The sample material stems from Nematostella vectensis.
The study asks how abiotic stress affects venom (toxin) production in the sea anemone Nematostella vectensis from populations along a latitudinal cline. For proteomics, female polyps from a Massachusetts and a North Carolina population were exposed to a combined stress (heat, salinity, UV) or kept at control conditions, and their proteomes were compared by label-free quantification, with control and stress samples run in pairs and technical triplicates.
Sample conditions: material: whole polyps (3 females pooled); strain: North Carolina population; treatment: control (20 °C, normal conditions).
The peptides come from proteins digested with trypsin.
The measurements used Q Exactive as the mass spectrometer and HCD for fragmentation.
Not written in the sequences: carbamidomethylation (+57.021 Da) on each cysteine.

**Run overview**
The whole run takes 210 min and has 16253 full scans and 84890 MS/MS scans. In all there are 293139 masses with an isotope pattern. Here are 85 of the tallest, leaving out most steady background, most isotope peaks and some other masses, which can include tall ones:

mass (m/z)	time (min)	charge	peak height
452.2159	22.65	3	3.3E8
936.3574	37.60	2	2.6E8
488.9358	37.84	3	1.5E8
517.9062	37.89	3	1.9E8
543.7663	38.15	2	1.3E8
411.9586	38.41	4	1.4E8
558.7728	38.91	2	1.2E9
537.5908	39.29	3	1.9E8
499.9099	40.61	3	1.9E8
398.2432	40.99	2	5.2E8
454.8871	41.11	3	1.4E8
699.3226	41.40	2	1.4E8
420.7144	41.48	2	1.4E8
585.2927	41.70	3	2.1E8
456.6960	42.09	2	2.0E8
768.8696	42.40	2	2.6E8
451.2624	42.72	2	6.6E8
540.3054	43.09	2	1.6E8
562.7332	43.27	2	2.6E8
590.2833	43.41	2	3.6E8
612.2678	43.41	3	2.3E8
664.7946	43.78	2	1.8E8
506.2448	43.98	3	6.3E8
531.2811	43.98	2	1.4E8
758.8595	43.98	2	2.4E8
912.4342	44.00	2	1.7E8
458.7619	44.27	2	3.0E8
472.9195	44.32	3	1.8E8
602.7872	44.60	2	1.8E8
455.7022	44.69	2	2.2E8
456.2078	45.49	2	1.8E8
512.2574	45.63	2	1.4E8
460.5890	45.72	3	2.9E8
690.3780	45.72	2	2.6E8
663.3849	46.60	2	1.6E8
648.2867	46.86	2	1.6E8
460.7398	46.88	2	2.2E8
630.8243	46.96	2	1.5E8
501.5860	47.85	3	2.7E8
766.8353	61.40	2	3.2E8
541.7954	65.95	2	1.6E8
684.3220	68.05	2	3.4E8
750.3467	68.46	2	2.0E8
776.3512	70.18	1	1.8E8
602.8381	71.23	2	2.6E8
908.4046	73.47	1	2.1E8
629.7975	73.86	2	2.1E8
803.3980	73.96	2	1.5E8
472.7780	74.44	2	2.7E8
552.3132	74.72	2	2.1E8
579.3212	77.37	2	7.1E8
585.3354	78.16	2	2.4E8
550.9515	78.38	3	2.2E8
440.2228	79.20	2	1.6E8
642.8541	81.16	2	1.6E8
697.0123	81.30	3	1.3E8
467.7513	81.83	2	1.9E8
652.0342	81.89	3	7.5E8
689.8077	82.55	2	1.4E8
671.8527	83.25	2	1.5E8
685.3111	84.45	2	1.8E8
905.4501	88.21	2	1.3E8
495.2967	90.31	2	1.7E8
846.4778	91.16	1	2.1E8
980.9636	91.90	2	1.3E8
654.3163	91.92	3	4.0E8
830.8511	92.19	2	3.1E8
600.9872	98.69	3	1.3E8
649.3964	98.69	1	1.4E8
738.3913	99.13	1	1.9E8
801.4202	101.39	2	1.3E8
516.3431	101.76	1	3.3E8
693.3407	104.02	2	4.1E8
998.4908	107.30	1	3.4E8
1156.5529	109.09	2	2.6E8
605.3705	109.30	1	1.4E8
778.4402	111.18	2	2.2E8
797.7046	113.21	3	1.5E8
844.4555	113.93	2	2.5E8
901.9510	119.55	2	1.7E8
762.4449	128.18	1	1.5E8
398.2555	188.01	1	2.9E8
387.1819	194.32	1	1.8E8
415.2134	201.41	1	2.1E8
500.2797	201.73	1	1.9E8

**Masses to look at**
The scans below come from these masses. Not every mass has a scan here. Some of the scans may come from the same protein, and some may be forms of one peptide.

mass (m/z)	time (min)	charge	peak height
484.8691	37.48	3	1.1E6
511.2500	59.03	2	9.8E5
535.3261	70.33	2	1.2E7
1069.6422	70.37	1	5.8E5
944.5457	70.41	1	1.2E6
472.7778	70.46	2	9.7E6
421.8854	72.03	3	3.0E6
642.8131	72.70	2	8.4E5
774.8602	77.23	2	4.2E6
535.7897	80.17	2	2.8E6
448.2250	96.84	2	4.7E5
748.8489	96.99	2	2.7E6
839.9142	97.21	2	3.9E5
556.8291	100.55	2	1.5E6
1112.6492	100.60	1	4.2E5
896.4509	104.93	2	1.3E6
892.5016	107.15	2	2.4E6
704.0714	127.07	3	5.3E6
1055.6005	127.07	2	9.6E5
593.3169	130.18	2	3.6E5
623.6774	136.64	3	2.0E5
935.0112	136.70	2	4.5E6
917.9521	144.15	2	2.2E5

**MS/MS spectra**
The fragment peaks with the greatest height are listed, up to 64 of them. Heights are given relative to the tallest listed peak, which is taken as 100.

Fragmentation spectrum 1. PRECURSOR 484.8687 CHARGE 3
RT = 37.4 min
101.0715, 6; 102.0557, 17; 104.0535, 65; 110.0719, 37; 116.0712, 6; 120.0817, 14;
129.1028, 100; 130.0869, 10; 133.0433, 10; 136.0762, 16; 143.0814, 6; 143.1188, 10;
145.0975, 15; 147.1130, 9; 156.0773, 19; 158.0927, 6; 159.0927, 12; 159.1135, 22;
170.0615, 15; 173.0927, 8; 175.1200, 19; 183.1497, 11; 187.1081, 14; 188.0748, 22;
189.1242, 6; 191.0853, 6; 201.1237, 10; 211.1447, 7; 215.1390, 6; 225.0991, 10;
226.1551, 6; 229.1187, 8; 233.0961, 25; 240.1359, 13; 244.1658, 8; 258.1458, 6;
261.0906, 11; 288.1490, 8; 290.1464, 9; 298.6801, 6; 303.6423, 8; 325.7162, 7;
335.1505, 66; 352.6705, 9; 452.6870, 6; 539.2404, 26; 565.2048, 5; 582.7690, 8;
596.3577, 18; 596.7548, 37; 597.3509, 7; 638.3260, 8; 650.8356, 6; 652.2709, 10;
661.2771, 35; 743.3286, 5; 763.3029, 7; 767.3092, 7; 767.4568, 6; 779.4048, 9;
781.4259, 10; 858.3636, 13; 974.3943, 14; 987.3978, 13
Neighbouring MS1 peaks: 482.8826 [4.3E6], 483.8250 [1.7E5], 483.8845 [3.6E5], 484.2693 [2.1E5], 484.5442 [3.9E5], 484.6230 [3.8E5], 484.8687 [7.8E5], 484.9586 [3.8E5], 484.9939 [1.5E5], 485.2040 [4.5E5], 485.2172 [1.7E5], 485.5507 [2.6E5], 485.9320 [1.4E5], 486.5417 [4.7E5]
First choice: MEDLENDRDCR
Est. probability: 99%
Protein: Uncharacterized protein (NEMVEDRAFT_v1g114899, A7SE54)
Explained peaks: 102.0557 is E immonium, 104.0535 is M immonium, 133.0433 is C(cam) immonium, 158.0927 is y_1-NH3, 175.1200 is y_1, 233.0961 is a_2, 261.0906 is b_2, 303.6423 is y_4²⁺, 335.1505 is y_2, 539.2404 is y_8²⁺, 596.7548 is y_9²⁺, 652.2709 is y_10-H2O²⁺, 661.2771 is y_10²⁺

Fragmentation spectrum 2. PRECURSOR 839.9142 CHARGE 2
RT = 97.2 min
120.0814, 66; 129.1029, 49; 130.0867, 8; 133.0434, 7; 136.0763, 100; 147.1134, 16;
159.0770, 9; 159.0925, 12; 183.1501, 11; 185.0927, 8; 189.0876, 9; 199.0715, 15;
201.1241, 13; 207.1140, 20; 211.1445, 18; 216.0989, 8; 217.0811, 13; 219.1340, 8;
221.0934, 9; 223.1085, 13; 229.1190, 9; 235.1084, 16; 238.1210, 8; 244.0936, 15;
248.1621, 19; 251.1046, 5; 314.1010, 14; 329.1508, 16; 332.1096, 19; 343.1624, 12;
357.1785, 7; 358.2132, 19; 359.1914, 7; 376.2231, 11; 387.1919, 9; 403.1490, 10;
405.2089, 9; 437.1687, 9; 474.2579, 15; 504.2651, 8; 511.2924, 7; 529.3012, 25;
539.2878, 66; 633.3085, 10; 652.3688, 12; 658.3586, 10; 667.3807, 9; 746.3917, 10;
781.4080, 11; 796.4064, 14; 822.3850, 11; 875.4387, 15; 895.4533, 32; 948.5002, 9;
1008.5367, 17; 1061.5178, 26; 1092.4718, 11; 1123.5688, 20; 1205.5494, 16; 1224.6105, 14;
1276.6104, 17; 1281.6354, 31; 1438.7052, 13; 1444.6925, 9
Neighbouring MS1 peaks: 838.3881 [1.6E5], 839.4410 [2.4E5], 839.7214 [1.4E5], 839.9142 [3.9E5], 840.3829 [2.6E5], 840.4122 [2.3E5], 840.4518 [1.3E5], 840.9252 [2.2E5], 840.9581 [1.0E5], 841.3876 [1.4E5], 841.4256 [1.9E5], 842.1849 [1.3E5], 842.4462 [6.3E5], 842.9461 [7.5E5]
First choice: FSYGTDINELYQTK
Est. probability: 90%
Protein: Uncharacterized protein (NEMVEDRAFT_v1g114899, A7SE54)
Explained peaks: 120.0814 is F immonium, 129.1029 is y_1-H2O, 130.0867 is y_1-NH3, 136.0763 is Y immonium, 147.1134 is y_1, 159.0770 is GT internal, 189.0876 is TD-CO internal, 199.0715 is TD-H2O internal, 201.1241 is DI-CO internal, 207.1140 is a_2, 216.0989 is NE-CO internal, 217.0811 is TD internal, 221.0934 is YG internal, 223.1085 is SY-CO internal, 229.1190 is DI internal, 235.1084 is b_2, 244.0936 is NE internal, 248.1621 is y_2, 251.1046 is SY internal, 343.1624 is DIN internal, 357.1785 is INE internal, 358.2132 is y_3-H2O, 359.1914 is y_3-NH3, 376.2231 is y_3, 437.1687 is YGTD internal, 539.2878 is y_4, 652.3688 is y_5, 781.4080 is y_6, 895.4533 is y_7, 1008.5367 is y_8, 1123.5688 is y_9, 1224.6105 is y_10, 1281.6354 is y_11, 1444.6925 is y_12

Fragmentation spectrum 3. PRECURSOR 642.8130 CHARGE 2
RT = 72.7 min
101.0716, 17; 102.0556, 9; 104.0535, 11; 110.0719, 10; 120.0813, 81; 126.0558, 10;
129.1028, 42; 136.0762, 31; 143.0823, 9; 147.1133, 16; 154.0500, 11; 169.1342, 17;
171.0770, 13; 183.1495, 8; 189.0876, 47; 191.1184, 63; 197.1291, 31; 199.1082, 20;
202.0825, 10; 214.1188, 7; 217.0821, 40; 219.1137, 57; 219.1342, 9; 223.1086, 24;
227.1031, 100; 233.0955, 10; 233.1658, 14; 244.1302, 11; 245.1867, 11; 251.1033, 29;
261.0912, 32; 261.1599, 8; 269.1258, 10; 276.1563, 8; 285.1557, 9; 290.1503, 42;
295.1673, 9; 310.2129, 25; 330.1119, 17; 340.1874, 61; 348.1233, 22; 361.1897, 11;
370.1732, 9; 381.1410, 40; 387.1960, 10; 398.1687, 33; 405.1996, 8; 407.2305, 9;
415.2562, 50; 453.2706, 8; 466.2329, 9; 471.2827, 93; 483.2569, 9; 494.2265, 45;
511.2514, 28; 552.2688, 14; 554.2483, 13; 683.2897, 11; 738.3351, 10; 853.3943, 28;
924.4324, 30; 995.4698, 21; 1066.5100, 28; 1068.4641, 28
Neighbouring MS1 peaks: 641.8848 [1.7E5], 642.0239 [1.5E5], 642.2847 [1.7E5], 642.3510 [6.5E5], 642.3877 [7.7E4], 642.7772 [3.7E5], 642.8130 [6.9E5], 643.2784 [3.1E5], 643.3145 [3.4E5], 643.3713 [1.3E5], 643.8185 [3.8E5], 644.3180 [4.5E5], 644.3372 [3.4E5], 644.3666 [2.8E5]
First choice: AFAAAGIEYEDK
Est. probability: 99%
Protein: Glutathione transferase (NEMVEDRAFT_v1g179696, A7RMA1)
Explained peaks: 102.0556 is E immonium, 120.0813 is F immonium, 129.1028 is y_1-H2O, 136.0762 is Y immonium, 147.1133 is y_1, 191.1184 is a_2, 214.1188 is AAA internal, 219.1137 is b_2, 244.1302 is y_2-H2O, 290.1503 is b_3, 361.1897 is b_4, 554.2483 is y_4, 683.2897 is y_5, 853.3943 is y_7, 924.4324 is y_8, 995.4698 is y_9, 1066.5100 is y_10

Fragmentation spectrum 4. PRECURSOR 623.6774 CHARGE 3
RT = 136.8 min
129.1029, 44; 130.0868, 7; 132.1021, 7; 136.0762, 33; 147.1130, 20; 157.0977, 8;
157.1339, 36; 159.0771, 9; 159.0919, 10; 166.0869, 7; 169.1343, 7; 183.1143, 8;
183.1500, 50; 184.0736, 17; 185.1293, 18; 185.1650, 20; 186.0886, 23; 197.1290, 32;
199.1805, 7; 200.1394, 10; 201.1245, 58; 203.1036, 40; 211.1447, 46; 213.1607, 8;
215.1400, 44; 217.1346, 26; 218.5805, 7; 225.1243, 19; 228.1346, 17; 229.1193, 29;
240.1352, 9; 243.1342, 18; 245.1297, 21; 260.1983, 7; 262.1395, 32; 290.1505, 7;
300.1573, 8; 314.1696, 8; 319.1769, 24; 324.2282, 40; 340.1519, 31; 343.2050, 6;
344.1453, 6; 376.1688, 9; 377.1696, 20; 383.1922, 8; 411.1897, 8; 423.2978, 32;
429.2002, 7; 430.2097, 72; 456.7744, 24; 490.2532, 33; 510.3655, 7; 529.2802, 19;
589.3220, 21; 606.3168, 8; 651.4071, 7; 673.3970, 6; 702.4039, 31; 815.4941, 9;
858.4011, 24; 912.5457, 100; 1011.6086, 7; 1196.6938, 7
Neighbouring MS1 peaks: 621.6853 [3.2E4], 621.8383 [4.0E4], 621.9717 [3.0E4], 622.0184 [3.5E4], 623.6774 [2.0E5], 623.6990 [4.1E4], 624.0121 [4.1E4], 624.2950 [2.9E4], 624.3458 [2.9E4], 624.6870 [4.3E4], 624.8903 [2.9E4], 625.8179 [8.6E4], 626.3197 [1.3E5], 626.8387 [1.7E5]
First choice: EIDAPFGQVPLLVIDDK
Est. probability: 99%
Protein: Glutathione transferase (NEMVEDRAFT_v1g179696, A7RMA1)
Explained peaks: 129.1029 is y_1-H2O, 130.0868 is y_1-NH3, 147.1130 is y_1, 215.1400 is a_2, 225.1243 is b_2-H2O, 243.1342 is b_2, 262.1395 is y_2, 300.1573 is IDA internal, 324.2282 is PLL internal, 340.1519 is b_3-H2O, 344.1453 is IDD internal, 377.1696 is y_3, 411.1897 is b_4-H2O, 423.2978 is VPLL internal, 429.2002 is b_4, 430.2097 is PFGQ internal, 456.7744 is y_8²⁺, 490.2532 is y_4, 529.2802 is PFGQV internal, 589.3220 is y_5, 651.4071 is PLLVID internal, 702.4039 is y_6, 815.4941 is y_7, 858.4011 is b_8, 912.5457 is y_8, 1011.6086 is y_9, 1196.6938 is y_11

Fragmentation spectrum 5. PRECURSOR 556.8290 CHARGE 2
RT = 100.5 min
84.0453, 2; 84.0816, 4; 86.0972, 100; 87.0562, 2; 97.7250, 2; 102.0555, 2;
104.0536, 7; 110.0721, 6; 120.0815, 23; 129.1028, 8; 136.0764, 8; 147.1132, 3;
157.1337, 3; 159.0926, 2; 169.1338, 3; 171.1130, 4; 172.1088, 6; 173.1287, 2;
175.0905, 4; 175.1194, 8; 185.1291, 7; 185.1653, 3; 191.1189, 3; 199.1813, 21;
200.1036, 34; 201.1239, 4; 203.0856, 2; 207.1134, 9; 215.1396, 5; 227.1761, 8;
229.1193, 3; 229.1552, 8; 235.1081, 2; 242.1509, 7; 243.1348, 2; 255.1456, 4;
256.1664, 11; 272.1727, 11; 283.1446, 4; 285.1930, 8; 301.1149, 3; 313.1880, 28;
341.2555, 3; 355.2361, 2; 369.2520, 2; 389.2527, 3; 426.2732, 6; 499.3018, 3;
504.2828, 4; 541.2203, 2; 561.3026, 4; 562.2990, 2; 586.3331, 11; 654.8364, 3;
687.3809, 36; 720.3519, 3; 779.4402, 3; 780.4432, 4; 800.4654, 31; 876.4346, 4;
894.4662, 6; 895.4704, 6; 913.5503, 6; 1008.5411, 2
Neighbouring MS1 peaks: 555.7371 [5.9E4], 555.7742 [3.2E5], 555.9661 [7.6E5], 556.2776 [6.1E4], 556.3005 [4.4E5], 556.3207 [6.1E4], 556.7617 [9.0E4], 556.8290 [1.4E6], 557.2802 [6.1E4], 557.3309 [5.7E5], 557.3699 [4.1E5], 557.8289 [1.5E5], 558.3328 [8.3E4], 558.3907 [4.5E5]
First choice: (+43.01)-GVIITSNIPR
Est. probability: 85%
Protein: Uncharacterized protein (NEMVEDRAFT_v1g114899, A7SE54)
Explained peaks: 86.0972 is L/I immonium, 87.0562 is N immonium, 172.1088 is a_2, 175.1194 is y_1, 199.1813 is II-CO internal, 200.1036 is b_2, 215.1396 is IT internal, 227.1761 is II internal, 255.1456 is y_2-NH3, 272.1727 is y_2, 285.1930 is a_3, 313.1880 is b_3, 426.2732 is b_4, 499.3018 is y_4, 586.3331 is y_5, 687.3809 is y_6, 800.4654 is y_7, 913.5503 is y_8

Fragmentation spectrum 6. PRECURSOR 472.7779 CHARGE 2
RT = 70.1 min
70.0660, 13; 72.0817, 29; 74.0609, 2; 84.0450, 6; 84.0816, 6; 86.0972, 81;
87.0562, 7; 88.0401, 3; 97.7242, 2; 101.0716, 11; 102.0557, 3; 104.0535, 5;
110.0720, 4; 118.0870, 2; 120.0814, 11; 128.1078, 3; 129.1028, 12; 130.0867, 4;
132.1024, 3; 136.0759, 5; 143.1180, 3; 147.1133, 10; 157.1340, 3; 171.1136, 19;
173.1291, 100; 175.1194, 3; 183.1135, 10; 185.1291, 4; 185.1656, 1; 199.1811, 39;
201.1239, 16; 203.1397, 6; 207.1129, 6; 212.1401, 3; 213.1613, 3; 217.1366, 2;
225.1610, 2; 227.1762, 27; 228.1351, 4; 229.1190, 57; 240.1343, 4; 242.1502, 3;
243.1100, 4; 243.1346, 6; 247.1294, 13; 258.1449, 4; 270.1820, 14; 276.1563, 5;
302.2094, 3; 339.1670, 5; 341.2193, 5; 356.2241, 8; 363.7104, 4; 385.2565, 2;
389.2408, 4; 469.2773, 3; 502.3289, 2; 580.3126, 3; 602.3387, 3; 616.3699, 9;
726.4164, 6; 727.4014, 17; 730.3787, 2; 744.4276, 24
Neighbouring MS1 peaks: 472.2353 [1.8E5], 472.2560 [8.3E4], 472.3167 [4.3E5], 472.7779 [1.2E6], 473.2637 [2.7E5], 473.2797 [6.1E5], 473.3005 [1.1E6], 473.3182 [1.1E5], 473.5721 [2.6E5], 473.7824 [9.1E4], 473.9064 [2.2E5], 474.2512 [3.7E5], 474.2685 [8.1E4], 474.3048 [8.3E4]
First choice: SIQNLLEK
Est. probability: 99%
Protein: Uncharacterized protein (NEMVEDRAFT_v1g114899, A7SE54)
Explained peaks: 84.0450 is E-H2O immonium, 84.0816 is K-NH3 immonium, 86.0972 is L/I immonium, 87.0562 is N immonium, 101.0716 is Q immonium, 102.0557 is E immonium, 129.1028 is y_1-H2O, 130.0867 is y_1-NH3, 147.1133 is y_1, 173.1291 is a_2, 183.1135 is b_2-H2O, 199.1811 is LL-CO internal, 201.1239 is b_2, 227.1762 is LL internal, 228.1351 is NL internal, 242.1502 is IQ internal, 243.1100 is QN internal, 243.1346 is LE internal, 258.1449 is y_2-H2O, 276.1563 is y_2, 341.2193 is NLL internal, 363.7104 is y_6-H2O²⁺, 389.2408 is y_3, 469.2773 is IQNL internal, 502.3289 is y_4, 616.3699 is y_5, 726.4164 is y_6-H2O, 727.4014 is y_6-NH3, 744.4276 is y_6

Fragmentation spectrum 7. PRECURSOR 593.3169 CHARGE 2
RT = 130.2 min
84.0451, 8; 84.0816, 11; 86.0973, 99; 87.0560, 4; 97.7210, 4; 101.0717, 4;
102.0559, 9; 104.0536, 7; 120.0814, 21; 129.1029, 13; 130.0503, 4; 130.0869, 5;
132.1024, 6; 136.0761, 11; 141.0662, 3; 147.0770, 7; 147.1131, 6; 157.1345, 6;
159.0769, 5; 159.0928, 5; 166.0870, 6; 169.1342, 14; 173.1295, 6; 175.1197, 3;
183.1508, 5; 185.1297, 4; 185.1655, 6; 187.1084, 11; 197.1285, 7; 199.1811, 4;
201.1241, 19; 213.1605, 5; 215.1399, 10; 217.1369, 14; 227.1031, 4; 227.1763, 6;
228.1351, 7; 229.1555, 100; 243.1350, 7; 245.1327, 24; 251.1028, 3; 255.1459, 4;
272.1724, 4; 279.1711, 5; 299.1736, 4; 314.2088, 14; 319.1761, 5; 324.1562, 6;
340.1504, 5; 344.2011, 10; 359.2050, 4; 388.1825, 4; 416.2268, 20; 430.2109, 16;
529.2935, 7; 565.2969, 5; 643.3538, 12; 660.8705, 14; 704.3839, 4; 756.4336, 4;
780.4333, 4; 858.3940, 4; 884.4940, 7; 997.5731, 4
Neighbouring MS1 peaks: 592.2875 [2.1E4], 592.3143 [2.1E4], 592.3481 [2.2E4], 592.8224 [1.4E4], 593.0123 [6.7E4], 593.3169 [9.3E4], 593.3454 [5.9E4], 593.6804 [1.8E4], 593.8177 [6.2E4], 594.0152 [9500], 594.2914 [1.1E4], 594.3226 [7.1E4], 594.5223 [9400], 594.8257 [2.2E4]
First choice: EIDAPFGQVPL
Est. probability: 30%
Protein: Glutathione transferase (NEMVEDRAFT_v1g179696, A7RMA1), if the peptide is right
Explained peaks: 84.0451 is E-H2O immonium, 86.0973 is L/I immonium, 101.0717 is Q immonium, 102.0559 is a_1, 120.0814 is F immonium, 132.1024 is y_1, 169.1342 is VP-CO internal, 197.1285 is VP internal, 215.1399 is a_2, 228.1351 is QV internal, 229.1555 is y_2, 243.1350 is b_2, 340.1504 is b_3-H2O, 430.2109 is PFGQ internal, 643.3538 is y_6-NH3, 858.3940 is b_8

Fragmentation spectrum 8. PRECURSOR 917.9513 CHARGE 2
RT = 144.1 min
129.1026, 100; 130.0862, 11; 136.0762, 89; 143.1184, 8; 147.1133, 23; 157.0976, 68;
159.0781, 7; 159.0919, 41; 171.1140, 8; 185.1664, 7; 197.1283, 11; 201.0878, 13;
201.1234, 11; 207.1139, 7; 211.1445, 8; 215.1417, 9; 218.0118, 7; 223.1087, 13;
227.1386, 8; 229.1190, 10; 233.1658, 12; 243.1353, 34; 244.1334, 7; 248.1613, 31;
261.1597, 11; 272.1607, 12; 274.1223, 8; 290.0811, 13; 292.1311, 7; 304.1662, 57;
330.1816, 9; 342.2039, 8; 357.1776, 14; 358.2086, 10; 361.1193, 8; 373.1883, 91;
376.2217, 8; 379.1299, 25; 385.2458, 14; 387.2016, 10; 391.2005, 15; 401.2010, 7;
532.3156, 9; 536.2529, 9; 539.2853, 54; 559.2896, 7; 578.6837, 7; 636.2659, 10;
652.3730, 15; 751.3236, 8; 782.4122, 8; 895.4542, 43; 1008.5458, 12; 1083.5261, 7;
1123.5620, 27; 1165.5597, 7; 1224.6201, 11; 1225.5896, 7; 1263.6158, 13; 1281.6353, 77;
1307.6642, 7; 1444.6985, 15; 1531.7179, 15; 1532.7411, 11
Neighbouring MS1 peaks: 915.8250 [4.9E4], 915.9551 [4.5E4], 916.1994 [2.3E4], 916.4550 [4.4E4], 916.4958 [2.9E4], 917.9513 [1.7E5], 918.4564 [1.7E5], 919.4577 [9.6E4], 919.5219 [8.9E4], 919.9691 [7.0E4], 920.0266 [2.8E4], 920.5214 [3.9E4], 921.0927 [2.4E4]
Compared with scan 2, the neutral mass is about 156.07 Da heavier. Shared peaks include that scan's y_4, y_5, y_7, y_8, y_9, y_10, y_11 and y_12.
First choice: (+43.01)-IFSYGTDINELYQTK
Est. probability: 90%
Protein: Uncharacterized protein (NEMVEDRAFT_v1g114899, A7SE54)
Explained peaks: 129.1026 is a_1, 130.0862 is y_1-NH3, 136.0762 is Y immonium, 147.1133 is y_1, 157.0976 is b_1, 159.0781 is GT internal, 201.1234 is DI-CO internal, 215.1417 is EL-CO internal, 229.1190 is DI internal, 243.1353 is EL internal, 248.1613 is y_2, 292.1311 is YQ internal, 304.1662 is b_2, 357.1776 is INE internal, 358.2086 is y_3-H2O, 373.1883 is b_3-H2O, 376.2217 is y_3, 391.2005 is b_3, 536.2529 is b_4-H2O, 539.2853 is y_4, 652.3730 is y_5, 895.4542 is y_7, 1008.5458 is y_8, 1123.5620 is y_9, 1224.6201 is y_10, 1263.6158 is y_11-H2O, 1281.6353 is y_11, 1444.6985 is y_12, 1531.7179 is y_13

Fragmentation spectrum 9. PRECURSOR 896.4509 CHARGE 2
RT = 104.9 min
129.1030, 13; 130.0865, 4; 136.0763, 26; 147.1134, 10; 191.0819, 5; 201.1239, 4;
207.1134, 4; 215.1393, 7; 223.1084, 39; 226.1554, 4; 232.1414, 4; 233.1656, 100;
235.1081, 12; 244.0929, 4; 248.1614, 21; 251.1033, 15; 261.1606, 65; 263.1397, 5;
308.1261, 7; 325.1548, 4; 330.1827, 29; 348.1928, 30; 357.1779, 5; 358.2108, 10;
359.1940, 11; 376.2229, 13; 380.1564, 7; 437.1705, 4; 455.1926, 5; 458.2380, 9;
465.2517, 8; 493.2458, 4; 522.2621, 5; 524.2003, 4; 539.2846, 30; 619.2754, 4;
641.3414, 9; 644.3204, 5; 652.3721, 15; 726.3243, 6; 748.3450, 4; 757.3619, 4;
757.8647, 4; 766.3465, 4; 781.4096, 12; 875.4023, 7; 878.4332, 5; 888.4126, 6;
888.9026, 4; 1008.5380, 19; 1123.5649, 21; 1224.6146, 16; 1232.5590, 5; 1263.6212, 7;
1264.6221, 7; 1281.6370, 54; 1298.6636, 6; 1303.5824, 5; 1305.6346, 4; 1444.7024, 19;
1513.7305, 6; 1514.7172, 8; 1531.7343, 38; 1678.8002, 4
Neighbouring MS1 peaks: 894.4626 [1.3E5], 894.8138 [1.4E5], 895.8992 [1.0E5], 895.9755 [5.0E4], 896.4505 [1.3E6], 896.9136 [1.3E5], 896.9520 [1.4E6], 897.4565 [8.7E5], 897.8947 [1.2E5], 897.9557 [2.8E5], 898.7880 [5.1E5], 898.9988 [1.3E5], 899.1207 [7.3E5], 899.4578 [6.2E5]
Against scan 8, this peptide measures about 43.00 Da lighter. The peaks in common include scan 8's y_4, y_5, y_8, y_9, y_10, y_11, y_12 and y_13. Moved by the same mass: scan 8's b_2 to 261.1606, b_3 to 348.1928.
First choice: IFSYGTDINELYQTK
Est. probability: 99%
Protein: Uncharacterized protein (NEMVEDRAFT_v1g114899, A7SE54)
Explained peaks: 129.1030 is y_1-H2O, 130.0865 is y_1-NH3, 136.0763 is Y immonium, 147.1134 is y_1, 207.1134 is FS-CO internal, 223.1084 is SY-CO internal, 233.1656 is a_2, 235.1081 is FS internal, 244.0929 is NE internal, 248.1614 is y_2, 251.1033 is SY internal, 261.1606 is b_2, 308.1261 is SYG internal, 330.1827 is b_3-H2O, 348.1928 is b_3, 357.1779 is INE internal, 358.2108 is y_3-H2O, 359.1940 is y_3-NH3, 376.2229 is y_3, 437.1705 is YGTD internal, 455.1926 is FSYG internal, 493.2458 is b_4-H2O, 522.2621 is y_4-NH3, 539.2846 is y_4, 652.3721 is y_5, 757.3619 is y_13-H2O²⁺, 757.8647 is y_13-H2O²⁺ M+1, 766.3465 is b_7-H2O, 781.4096 is y_6, 878.4332 is y_7-NH3, 1008.5380 is y_8, 1123.5649 is y_9, 1224.6146 is y_10, 1263.6212 is y_11-H2O, 1264.6221 is y_11-H2O M+1, 1281.6370 is y_11, 1444.7024 is y_12, 1513.7305 is y_13-H2O, 1514.7172 is y_13-NH3, 1531.7343 is y_13, 1678.8002 is y_14

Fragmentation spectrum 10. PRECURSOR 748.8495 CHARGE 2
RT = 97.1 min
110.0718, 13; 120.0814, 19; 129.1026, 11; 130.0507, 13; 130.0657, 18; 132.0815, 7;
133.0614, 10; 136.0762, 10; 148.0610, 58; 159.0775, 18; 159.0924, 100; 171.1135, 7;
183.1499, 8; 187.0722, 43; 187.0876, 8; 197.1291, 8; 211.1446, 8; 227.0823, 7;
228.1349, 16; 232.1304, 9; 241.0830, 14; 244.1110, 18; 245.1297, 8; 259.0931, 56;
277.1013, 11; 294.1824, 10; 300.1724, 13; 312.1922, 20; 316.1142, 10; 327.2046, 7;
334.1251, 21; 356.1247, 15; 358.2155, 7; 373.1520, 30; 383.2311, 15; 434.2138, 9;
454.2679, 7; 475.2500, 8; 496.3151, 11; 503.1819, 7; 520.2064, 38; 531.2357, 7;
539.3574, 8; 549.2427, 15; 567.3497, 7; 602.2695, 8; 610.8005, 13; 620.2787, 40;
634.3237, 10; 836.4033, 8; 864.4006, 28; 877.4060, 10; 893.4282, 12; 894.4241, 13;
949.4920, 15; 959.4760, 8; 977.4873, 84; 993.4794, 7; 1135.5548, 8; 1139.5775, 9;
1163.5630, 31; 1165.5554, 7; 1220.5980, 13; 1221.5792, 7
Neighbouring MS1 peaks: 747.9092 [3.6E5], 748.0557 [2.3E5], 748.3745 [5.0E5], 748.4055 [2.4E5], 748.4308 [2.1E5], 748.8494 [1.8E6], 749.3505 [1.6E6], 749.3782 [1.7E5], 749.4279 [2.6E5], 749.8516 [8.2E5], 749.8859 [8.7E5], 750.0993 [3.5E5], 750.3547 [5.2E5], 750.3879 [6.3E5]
First choice: (-17.03)-QKGHDAPFIWGEE
Est. probability: 99%
Protein: Uncharacterized protein (NEMVEDRAFT_v1g114899, A7SE54)
Explained peaks: 110.0718 is H immonium, 120.0814 is F immonium, 130.0507 is y_1-H2O, 148.0610 is y_1, 159.0775 is DA-CO internal, 159.0924 is W immonium, 187.0722 is DA internal, 245.1297 is PF internal, 259.0931 is y_2-H2O, 277.1013 is y_2, 300.1724 is IW internal, 316.1142 is y_3-H2O, 334.1251 is y_3, 358.2155 is PFI internal, 373.1520 is WGE internal, 434.2138 is b_4, 520.2064 is y_4, 531.2357 is b_5-H2O, 549.2427 is b_5, 602.2695 is b_6-H2O, 610.8005 is b_11²⁺, 620.2787 is b_6, 836.4033 is a_8, 864.4006 is b_8, 877.4060 is y_7, 949.4920 is a_9, 959.4760 is b_9-H2O, 977.4873 is b_9, 1163.5630 is b_10, 1220.5980 is b_11

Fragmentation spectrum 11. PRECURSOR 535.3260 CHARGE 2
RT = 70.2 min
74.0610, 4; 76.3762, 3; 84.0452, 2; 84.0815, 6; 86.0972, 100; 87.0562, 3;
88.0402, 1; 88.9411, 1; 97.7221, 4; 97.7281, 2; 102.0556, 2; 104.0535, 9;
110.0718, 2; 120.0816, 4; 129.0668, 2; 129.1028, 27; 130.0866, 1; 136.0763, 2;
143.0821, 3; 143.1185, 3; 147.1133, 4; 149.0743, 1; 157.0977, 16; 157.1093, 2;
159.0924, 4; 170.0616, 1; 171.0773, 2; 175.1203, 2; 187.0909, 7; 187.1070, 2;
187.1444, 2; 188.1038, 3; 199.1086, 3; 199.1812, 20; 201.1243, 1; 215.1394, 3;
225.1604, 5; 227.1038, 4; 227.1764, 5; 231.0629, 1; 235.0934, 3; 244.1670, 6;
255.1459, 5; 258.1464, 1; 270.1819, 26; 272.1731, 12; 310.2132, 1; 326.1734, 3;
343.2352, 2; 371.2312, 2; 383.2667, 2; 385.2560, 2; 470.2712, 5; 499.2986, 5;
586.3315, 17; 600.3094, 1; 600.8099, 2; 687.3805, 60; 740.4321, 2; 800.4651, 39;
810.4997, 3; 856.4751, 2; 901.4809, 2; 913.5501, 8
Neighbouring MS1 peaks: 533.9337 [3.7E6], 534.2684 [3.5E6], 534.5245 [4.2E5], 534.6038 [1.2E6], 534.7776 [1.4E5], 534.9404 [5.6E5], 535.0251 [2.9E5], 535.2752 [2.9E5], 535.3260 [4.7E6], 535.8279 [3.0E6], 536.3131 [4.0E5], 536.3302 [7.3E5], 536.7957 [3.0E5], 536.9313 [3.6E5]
Compared with scan 5, this peptide measures about 43.01 Da lighter. Shared peaks include scan 5's y_1, y_2, y_4, y_5, y_6, y_7 and y_8. Shifted by that mass: scan 5's b_2 to 157.0977, b_3 to 270.1819, b_4 to 383.2667.
First choice: GVIITSNIPR
Est. probability: 99%
Protein: Uncharacterized protein (NEMVEDRAFT_v1g114899, A7SE54)
Explained peaks: 74.0610 is T immonium, 86.0972 is L/I immonium, 87.0562 is N immonium, 129.1028 is a_2, 157.0977 is b_2, 157.1093 is y_1-H2O, 175.1203 is y_1, 187.1444 is IT-CO internal, 199.1812 is II-CO internal, 215.1394 is IT internal, 227.1764 is II internal, 255.1459 is y_2-NH3, 270.1819 is b_3, 272.1731 is y_2, 383.2667 is b_4, 385.2560 is y_3, 499.2986 is y_4, 586.3315 is y_5, 687.3805 is y_6, 800.4651 is y_7, 913.5501 is y_8

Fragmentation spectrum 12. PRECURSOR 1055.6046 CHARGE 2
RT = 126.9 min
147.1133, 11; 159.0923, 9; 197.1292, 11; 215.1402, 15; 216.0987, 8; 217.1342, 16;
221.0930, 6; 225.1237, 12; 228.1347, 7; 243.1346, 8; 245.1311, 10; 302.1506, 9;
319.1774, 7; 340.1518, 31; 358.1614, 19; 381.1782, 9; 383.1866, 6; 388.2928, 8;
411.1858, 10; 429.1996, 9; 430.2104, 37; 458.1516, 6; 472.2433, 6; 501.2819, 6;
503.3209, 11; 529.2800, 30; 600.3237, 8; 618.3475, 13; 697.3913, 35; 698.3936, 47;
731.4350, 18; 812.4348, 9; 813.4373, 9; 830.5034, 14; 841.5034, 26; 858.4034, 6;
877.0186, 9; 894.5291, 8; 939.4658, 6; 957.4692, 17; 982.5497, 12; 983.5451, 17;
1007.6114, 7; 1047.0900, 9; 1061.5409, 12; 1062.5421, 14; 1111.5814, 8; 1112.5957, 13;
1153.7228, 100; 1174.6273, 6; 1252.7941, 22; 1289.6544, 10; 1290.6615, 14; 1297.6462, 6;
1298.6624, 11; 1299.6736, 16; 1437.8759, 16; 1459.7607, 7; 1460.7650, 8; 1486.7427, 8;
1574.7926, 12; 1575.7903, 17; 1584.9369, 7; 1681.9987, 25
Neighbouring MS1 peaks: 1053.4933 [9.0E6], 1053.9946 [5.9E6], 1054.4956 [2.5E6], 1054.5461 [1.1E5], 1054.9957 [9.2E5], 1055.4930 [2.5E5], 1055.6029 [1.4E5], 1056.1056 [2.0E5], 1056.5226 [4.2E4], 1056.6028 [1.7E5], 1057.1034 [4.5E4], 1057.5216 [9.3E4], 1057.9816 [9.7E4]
Compared with scan 4, the neutral mass is about 241.18 Da heavier. Shared peaks include that scan's b_2, b_4, b_8 and y_1. Moved by the same mass: that scan's y_2 to 503.3209 (y_4 here), y_3 to 618.3475 (y_5 here), y_4 to 731.4350 (y_6 here), y_5 to 830.5034 (y_7 here), y_8 to 1153.7228 (y_10 here).
First choice: EIDAPFGQVPLLVIDDKIK
Est. probability: 99%
Protein: Glutathione transferase (NEMVEDRAFT_v1g179696, A7RMA1)
Explained peaks: 147.1133 is y_1, 197.1292 is VP internal, 215.1402 is a_2, 217.1342 is PF-CO internal, 225.1237 is b_2-H2O, 228.1347 is QV internal, 243.1346 is b_2, 245.1311 is PF internal, 302.1506 is PFG internal, 340.1518 is b_3-H2O, 358.1614 is b_3, 388.2928 is y_3, 411.1858 is b_4-H2O, 429.1996 is b_4, 430.2104 is PFGQ internal, 472.2433 is IDDK internal, 503.3209 is y_4, 529.2800 is PFGQV internal, 618.3475 is y_5, 731.4350 is y_6, 830.5034 is y_7, 841.5034 is y_15²⁺, 858.4034 is b_8, 877.0186 is y_16²⁺, 939.4658 is b_9-H2O, 957.4692 is b_9, 982.5497 is b_18²⁺, 1047.0900 is prec-NH3²⁺, 1153.7228 is y_10, 1252.7941 is y_11, 1437.8759 is y_13, 1584.9369 is y_14, 1681.9987 is y_15

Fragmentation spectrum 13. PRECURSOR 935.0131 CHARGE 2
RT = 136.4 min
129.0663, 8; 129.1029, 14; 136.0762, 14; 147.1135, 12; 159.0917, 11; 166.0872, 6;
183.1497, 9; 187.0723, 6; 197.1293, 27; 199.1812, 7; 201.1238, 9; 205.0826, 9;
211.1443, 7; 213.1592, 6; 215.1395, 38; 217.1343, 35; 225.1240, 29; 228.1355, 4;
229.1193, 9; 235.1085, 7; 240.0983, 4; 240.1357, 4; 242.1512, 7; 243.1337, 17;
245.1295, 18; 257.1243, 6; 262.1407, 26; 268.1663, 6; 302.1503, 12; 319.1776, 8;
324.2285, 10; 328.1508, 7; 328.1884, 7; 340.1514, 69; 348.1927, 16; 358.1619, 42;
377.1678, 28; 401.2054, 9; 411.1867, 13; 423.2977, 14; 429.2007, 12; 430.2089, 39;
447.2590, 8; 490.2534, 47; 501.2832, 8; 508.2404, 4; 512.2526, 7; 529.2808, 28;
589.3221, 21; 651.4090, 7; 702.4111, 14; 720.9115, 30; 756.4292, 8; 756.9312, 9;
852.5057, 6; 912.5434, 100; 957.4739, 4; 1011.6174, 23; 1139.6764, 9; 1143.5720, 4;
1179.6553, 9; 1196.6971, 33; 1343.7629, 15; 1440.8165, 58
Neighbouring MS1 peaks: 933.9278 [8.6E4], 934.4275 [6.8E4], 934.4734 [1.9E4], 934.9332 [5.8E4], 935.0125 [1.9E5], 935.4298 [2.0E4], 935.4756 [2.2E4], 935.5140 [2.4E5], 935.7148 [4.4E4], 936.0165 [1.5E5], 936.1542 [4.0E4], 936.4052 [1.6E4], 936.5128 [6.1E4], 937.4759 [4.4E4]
The same neutral mass as scan 4, at another charge and at about the same time. Recurring here: scan 4's y_2, y_3, y_4, y_5, y_6, y_8, y_9 and y_11.
First choice: EIDAPFGQVPLLVIDDK
Est. probability: 99%
Protein: Glutathione transferase (NEMVEDRAFT_v1g179696, A7RMA1)
Explained peaks: 129.1029 is y_1-H2O, 147.1135 is y_1, 183.1497 is PL-CO internal, 187.0723 is DA internal, 197.1293 is VP internal, 201.1238 is ID-CO internal, 211.1443 is PL internal, 213.1592 is LV internal, 215.1395 is a_2, 217.1343 is PF-CO internal, 225.1240 is b_2-H2O, 228.1355 is QV internal, 229.1193 is ID internal, 243.1337 is b_2, 245.1295 is PF internal, 262.1407 is y_2, 302.1503 is PFG internal, 324.2285 is PLL internal, 328.1884 is VID internal, 340.1514 is b_3-H2O, 358.1619 is b_3, 377.1678 is y_3, 401.2054 is a_4, 411.1867 is b_4-H2O, 423.2977 is VPLL internal, 429.2007 is b_4, 430.2089 is PFGQ internal, 490.2534 is y_4, 508.2404 is b_5-H2O, 529.2808 is PFGQV internal, 589.3221 is y_5, 651.4090 is PLLVID internal, 702.4111 is y_6, 720.9115 is y_13²⁺, 756.4292 is y_14²⁺, 756.9312 is y_14²⁺ M+1, 912.5434 is y_8, 957.4739 is b_9, 1011.6174 is y_9, 1139.6764 is y_10, 1179.6553 is y_11-NH3, 1196.6971 is y_11, 1343.7629 is y_12, 1440.8165 is y_13

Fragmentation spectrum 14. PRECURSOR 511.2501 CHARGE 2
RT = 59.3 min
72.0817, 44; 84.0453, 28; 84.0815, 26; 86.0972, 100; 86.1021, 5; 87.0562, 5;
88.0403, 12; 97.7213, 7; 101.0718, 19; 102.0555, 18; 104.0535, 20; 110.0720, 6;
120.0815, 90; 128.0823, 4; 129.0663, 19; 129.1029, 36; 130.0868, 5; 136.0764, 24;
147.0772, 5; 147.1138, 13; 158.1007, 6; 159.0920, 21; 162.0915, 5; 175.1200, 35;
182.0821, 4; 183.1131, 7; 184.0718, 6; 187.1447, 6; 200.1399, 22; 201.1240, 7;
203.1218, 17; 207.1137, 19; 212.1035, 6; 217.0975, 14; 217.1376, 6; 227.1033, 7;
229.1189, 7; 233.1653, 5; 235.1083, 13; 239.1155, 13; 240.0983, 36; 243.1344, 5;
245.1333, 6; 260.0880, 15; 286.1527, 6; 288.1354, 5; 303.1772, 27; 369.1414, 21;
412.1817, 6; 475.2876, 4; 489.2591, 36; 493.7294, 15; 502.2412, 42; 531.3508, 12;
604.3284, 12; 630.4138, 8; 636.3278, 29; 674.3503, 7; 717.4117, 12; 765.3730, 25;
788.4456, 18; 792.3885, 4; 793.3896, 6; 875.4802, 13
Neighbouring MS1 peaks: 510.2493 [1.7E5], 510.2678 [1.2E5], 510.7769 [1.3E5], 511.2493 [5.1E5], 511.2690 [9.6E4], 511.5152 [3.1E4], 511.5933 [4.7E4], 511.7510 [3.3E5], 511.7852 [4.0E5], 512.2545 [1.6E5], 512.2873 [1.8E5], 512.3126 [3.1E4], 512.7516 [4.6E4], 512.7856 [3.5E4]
First choice: QQEFWQR
Est. probability: 99%
Protein: Uncharacterized protein (NEMVEDRAFT_v1g114899, A7SE54)
Explained peaks: 84.0453 is E-H2O immonium, 101.0718 is a_1, 102.0555 is E immonium, 120.0815 is F immonium, 159.0920 is W immonium, 175.1200 is y_1, 239.1155 is b_2-H2O, 240.0983 is b_2-NH3, 286.1527 is y_2-NH3, 303.1772 is y_2, 369.1414 is b_3-NH3, 489.2591 is y_3, 502.2412 is prec-H2O²⁺, 636.3278 is y_4, 765.3730 is y_5

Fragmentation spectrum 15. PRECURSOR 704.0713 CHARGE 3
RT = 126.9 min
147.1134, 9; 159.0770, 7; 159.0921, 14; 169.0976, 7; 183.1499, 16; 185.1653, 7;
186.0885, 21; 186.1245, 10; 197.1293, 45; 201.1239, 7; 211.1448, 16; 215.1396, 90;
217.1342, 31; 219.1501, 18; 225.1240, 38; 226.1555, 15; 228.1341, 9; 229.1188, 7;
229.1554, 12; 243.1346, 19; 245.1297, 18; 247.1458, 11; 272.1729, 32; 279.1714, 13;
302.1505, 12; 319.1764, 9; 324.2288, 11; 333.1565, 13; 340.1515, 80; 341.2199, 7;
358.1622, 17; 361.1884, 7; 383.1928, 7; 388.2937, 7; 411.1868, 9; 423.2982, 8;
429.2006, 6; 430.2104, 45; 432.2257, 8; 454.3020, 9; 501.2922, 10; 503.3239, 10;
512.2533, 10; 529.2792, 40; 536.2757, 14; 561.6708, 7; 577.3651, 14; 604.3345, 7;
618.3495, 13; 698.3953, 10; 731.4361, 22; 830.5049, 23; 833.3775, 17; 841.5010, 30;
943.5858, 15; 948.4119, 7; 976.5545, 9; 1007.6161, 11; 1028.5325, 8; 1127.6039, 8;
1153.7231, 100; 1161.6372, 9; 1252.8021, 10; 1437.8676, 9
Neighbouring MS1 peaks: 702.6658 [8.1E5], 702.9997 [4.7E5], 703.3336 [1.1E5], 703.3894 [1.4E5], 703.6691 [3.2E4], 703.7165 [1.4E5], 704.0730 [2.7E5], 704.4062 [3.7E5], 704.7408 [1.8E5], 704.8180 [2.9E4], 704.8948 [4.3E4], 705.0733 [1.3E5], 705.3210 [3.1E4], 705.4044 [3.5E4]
Same neutral mass as scan 12, at another charge and at about the same time. Shared peaks include that scan's y_4, y_5, y_6, y_7, y_10, y_11, y_13 and y_15²⁺.
First choice: EIDAPFGQVPLLVIDDKIK
Est. probability: 99%
Protein: Glutathione transferase (NEMVEDRAFT_v1g179696, A7RMA1)
Explained peaks: 147.1134 is y_1, 169.0976 is AP internal, 183.1499 is PL-CO internal, 186.0885 is GQ internal, 197.1293 is VP internal, 201.1239 is ID-CO internal, 211.1448 is PL internal, 215.1396 is a_2, 217.1342 is PF-CO internal, 225.1240 is b_2-H2O, 228.1341 is QV internal, 229.1188 is ID internal, 243.1346 is b_2, 245.1297 is PF internal, 302.1505 is PFG internal, 324.2288 is PLL internal, 333.1565 is FGQ internal, 340.1515 is b_3-H2O, 358.1622 is b_3, 388.2937 is y_3, 411.1868 is b_4-H2O, 423.2982 is VPLL internal, 429.2006 is b_4, 430.2104 is PFGQ internal, 432.2257 is FGQV internal, 503.3239 is y_4, 529.2792 is PFGQV internal, 577.3651 is y_10²⁺, 618.3495 is y_5, 698.3953 is prec-NH3³⁺, 731.4361 is y_6, 830.5049 is y_7, 841.5010 is y_15²⁺, 943.5858 is y_8, 1153.7231 is y_10, 1252.8021 is y_11, 1437.8676 is y_13

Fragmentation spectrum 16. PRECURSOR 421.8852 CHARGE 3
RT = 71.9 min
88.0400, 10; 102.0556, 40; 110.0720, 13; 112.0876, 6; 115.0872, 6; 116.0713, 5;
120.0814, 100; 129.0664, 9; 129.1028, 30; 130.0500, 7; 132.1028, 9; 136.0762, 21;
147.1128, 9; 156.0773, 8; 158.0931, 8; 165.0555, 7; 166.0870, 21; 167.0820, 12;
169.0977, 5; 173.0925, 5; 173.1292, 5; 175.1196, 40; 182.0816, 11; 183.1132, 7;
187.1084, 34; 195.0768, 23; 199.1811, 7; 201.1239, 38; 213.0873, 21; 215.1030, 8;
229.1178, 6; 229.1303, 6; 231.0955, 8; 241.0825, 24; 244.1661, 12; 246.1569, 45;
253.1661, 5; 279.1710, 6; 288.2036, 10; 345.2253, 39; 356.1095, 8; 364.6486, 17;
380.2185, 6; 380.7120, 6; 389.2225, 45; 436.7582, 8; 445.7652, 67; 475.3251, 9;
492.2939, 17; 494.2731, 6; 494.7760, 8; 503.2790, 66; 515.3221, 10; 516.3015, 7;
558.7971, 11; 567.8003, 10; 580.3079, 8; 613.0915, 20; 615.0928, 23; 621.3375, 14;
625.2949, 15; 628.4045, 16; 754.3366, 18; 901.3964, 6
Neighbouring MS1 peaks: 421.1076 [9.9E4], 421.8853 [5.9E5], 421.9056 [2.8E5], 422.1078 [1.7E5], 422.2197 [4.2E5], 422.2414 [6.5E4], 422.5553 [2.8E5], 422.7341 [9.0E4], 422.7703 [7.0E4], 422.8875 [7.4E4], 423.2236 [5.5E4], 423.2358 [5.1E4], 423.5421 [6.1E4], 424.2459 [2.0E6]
First choice: EEDLREFVAR
Est. probability: 99%
Protein: Uncharacterized protein (NEMVEDRAFT_v1g114899, A7SE54)
Explained peaks: 88.0400 is D immonium, 102.0556 is a_1, 112.0876 is R-NH3 immonium, 120.0814 is F immonium, 158.0931 is y_1-NH3, 175.1196 is y_1, 201.1239 is DL-CO internal, 229.1178 is DL internal, 229.1303 is y_2-NH3, 231.0955 is a_2, 241.0825 is b_2-H2O, 246.1569 is y_2, 345.2253 is y_3, 356.1095 is b_3-H2O, 380.2185 is y_6-H2O²⁺, 380.7120 is y_6-NH3²⁺, 389.2225 is y_6²⁺, 436.7582 is y_7-H2O²⁺, 445.7652 is y_7²⁺, 492.2939 is y_4, 494.2731 is y_8-H2O²⁺, 503.2790 is y_8²⁺, 558.7971 is y_9-H2O²⁺, 567.8003 is y_9²⁺, 621.3375 is y_5, 625.2949 is b_5-H2O, 754.3366 is b_6-H2O

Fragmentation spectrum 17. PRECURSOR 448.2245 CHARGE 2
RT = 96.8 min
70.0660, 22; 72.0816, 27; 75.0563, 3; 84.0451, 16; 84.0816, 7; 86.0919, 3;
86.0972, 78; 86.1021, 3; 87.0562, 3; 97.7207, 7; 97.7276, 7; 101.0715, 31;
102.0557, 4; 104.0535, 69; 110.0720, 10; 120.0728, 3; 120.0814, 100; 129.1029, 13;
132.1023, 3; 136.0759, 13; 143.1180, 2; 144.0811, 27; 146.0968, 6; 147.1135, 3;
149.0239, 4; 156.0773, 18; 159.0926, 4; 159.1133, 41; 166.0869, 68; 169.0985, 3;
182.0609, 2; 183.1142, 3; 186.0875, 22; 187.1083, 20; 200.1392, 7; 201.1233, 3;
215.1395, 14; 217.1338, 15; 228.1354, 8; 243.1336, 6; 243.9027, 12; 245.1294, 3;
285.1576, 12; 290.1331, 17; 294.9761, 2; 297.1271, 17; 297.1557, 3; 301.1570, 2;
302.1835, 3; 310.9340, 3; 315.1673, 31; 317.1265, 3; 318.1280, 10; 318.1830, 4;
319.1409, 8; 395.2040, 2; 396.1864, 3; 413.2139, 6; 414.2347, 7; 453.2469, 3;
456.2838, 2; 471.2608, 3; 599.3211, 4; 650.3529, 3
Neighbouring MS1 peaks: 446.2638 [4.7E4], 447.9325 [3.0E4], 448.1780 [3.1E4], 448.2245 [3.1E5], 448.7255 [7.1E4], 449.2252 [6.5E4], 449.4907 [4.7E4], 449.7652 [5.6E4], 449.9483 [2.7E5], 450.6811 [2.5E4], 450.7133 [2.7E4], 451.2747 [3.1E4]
First choice: SVQVGQMF
Est. probability: 98%
Protein: Uncharacterized protein (NEMVEDRAFT_v1g114899, A7SE54)
Explained peaks: 72.0816 is V immonium, 84.0451 is Q-NH3 immonium, 101.0715 is Q immonium, 104.0535 is M immonium, 120.0814 is F immonium, 159.1133 is a_2, 166.0869 is y_1, 169.0985 is b_2-H2O, 186.0875 is GQ internal, 187.1083 is b_2, 200.1392 is VQ-CO internal, 228.1354 is VQ internal, 285.1576 is QVG internal, 297.1271 is y_2, 297.1557 is b_3-H2O, 315.1673 is b_3, 317.1265 is GQM internal, 413.2139 is QVGQ internal, 414.2347 is b_4, 453.2469 is b_5-H2O, 471.2608 is b_5, 599.3211 is b_6

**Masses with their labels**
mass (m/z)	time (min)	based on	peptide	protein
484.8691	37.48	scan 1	MEDLENDRDCR	Uncharacterized protein (A7SE54)
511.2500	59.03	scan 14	QQEFWQR	Uncharacterized protein (A7SE54)
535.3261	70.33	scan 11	GVIITSNIPR	Uncharacterized protein (A7SE54)
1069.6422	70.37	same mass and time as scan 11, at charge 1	GVIITSNIPR	Uncharacterized protein (A7SE54)
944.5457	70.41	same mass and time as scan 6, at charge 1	SIQNLLEK	Uncharacterized protein (A7SE54)
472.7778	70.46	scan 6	SIQNLLEK	Uncharacterized protein (A7SE54)
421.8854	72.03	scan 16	EEDLREFVAR	Uncharacterized protein (A7SE54)
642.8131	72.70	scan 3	AFAAAGIEYEDK	Glutathione transferase (A7RMA1)
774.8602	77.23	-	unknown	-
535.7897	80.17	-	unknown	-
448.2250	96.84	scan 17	SVQVGQMF	Uncharacterized protein (A7SE54)
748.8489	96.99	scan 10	(-17.03)-QKGHDAPFIWGEE	Uncharacterized protein (A7SE54)
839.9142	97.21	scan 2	FSYGTDINELYQTK	Uncharacterized protein (A7SE54)
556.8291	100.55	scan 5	(+43.01)-GVIITSNIPR	Uncharacterized protein (A7SE54)
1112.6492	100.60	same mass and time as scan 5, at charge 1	(+43.01)-GVIITSNIPR	Uncharacterized protein (A7SE54)
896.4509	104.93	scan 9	IFSYGTDINELYQTK	Uncharacterized protein (A7SE54)
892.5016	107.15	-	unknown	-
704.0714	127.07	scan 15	EIDAPFGQVPLLVIDDKIK	Glutathione transferase (A7RMA1)
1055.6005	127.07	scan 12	EIDAPFGQVPLLVIDDKIK	Glutathione transferase (A7RMA1)
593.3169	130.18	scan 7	EIDAPFGQVPL (only a guess)	Glutathione transferase (A7RMA1), if the peptide is right
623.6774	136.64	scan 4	EIDAPFGQVPLLVIDDK	Glutathione transferase (A7RMA1)
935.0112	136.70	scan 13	EIDAPFGQVPLLVIDDK	Glutathione transferase (A7RMA1)
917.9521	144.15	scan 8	(+43.01)-IFSYGTDINELYQTK	Uncharacterized protein (A7SE54)

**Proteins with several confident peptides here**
- Scans 1, 2, 5, 6, 8, 9, 10, 11, 14, 16 and 17: 9 peptides of Uncharacterized protein (NEMVEDRAFT_v1g114899, A7SE54). These scans cover residues 41-76, 87-93, 154-161, 220-229, 238-245 and 248-260 of its 260 residues.
- Scans 3, 4, 12, 13 and 15: 3 peptides of Glutathione transferase (NEMVEDRAFT_v1g179696, A7RMA1). These scans cover residues 21-32 and 45-63 of its 208 residues. Scan 7 may belong here too.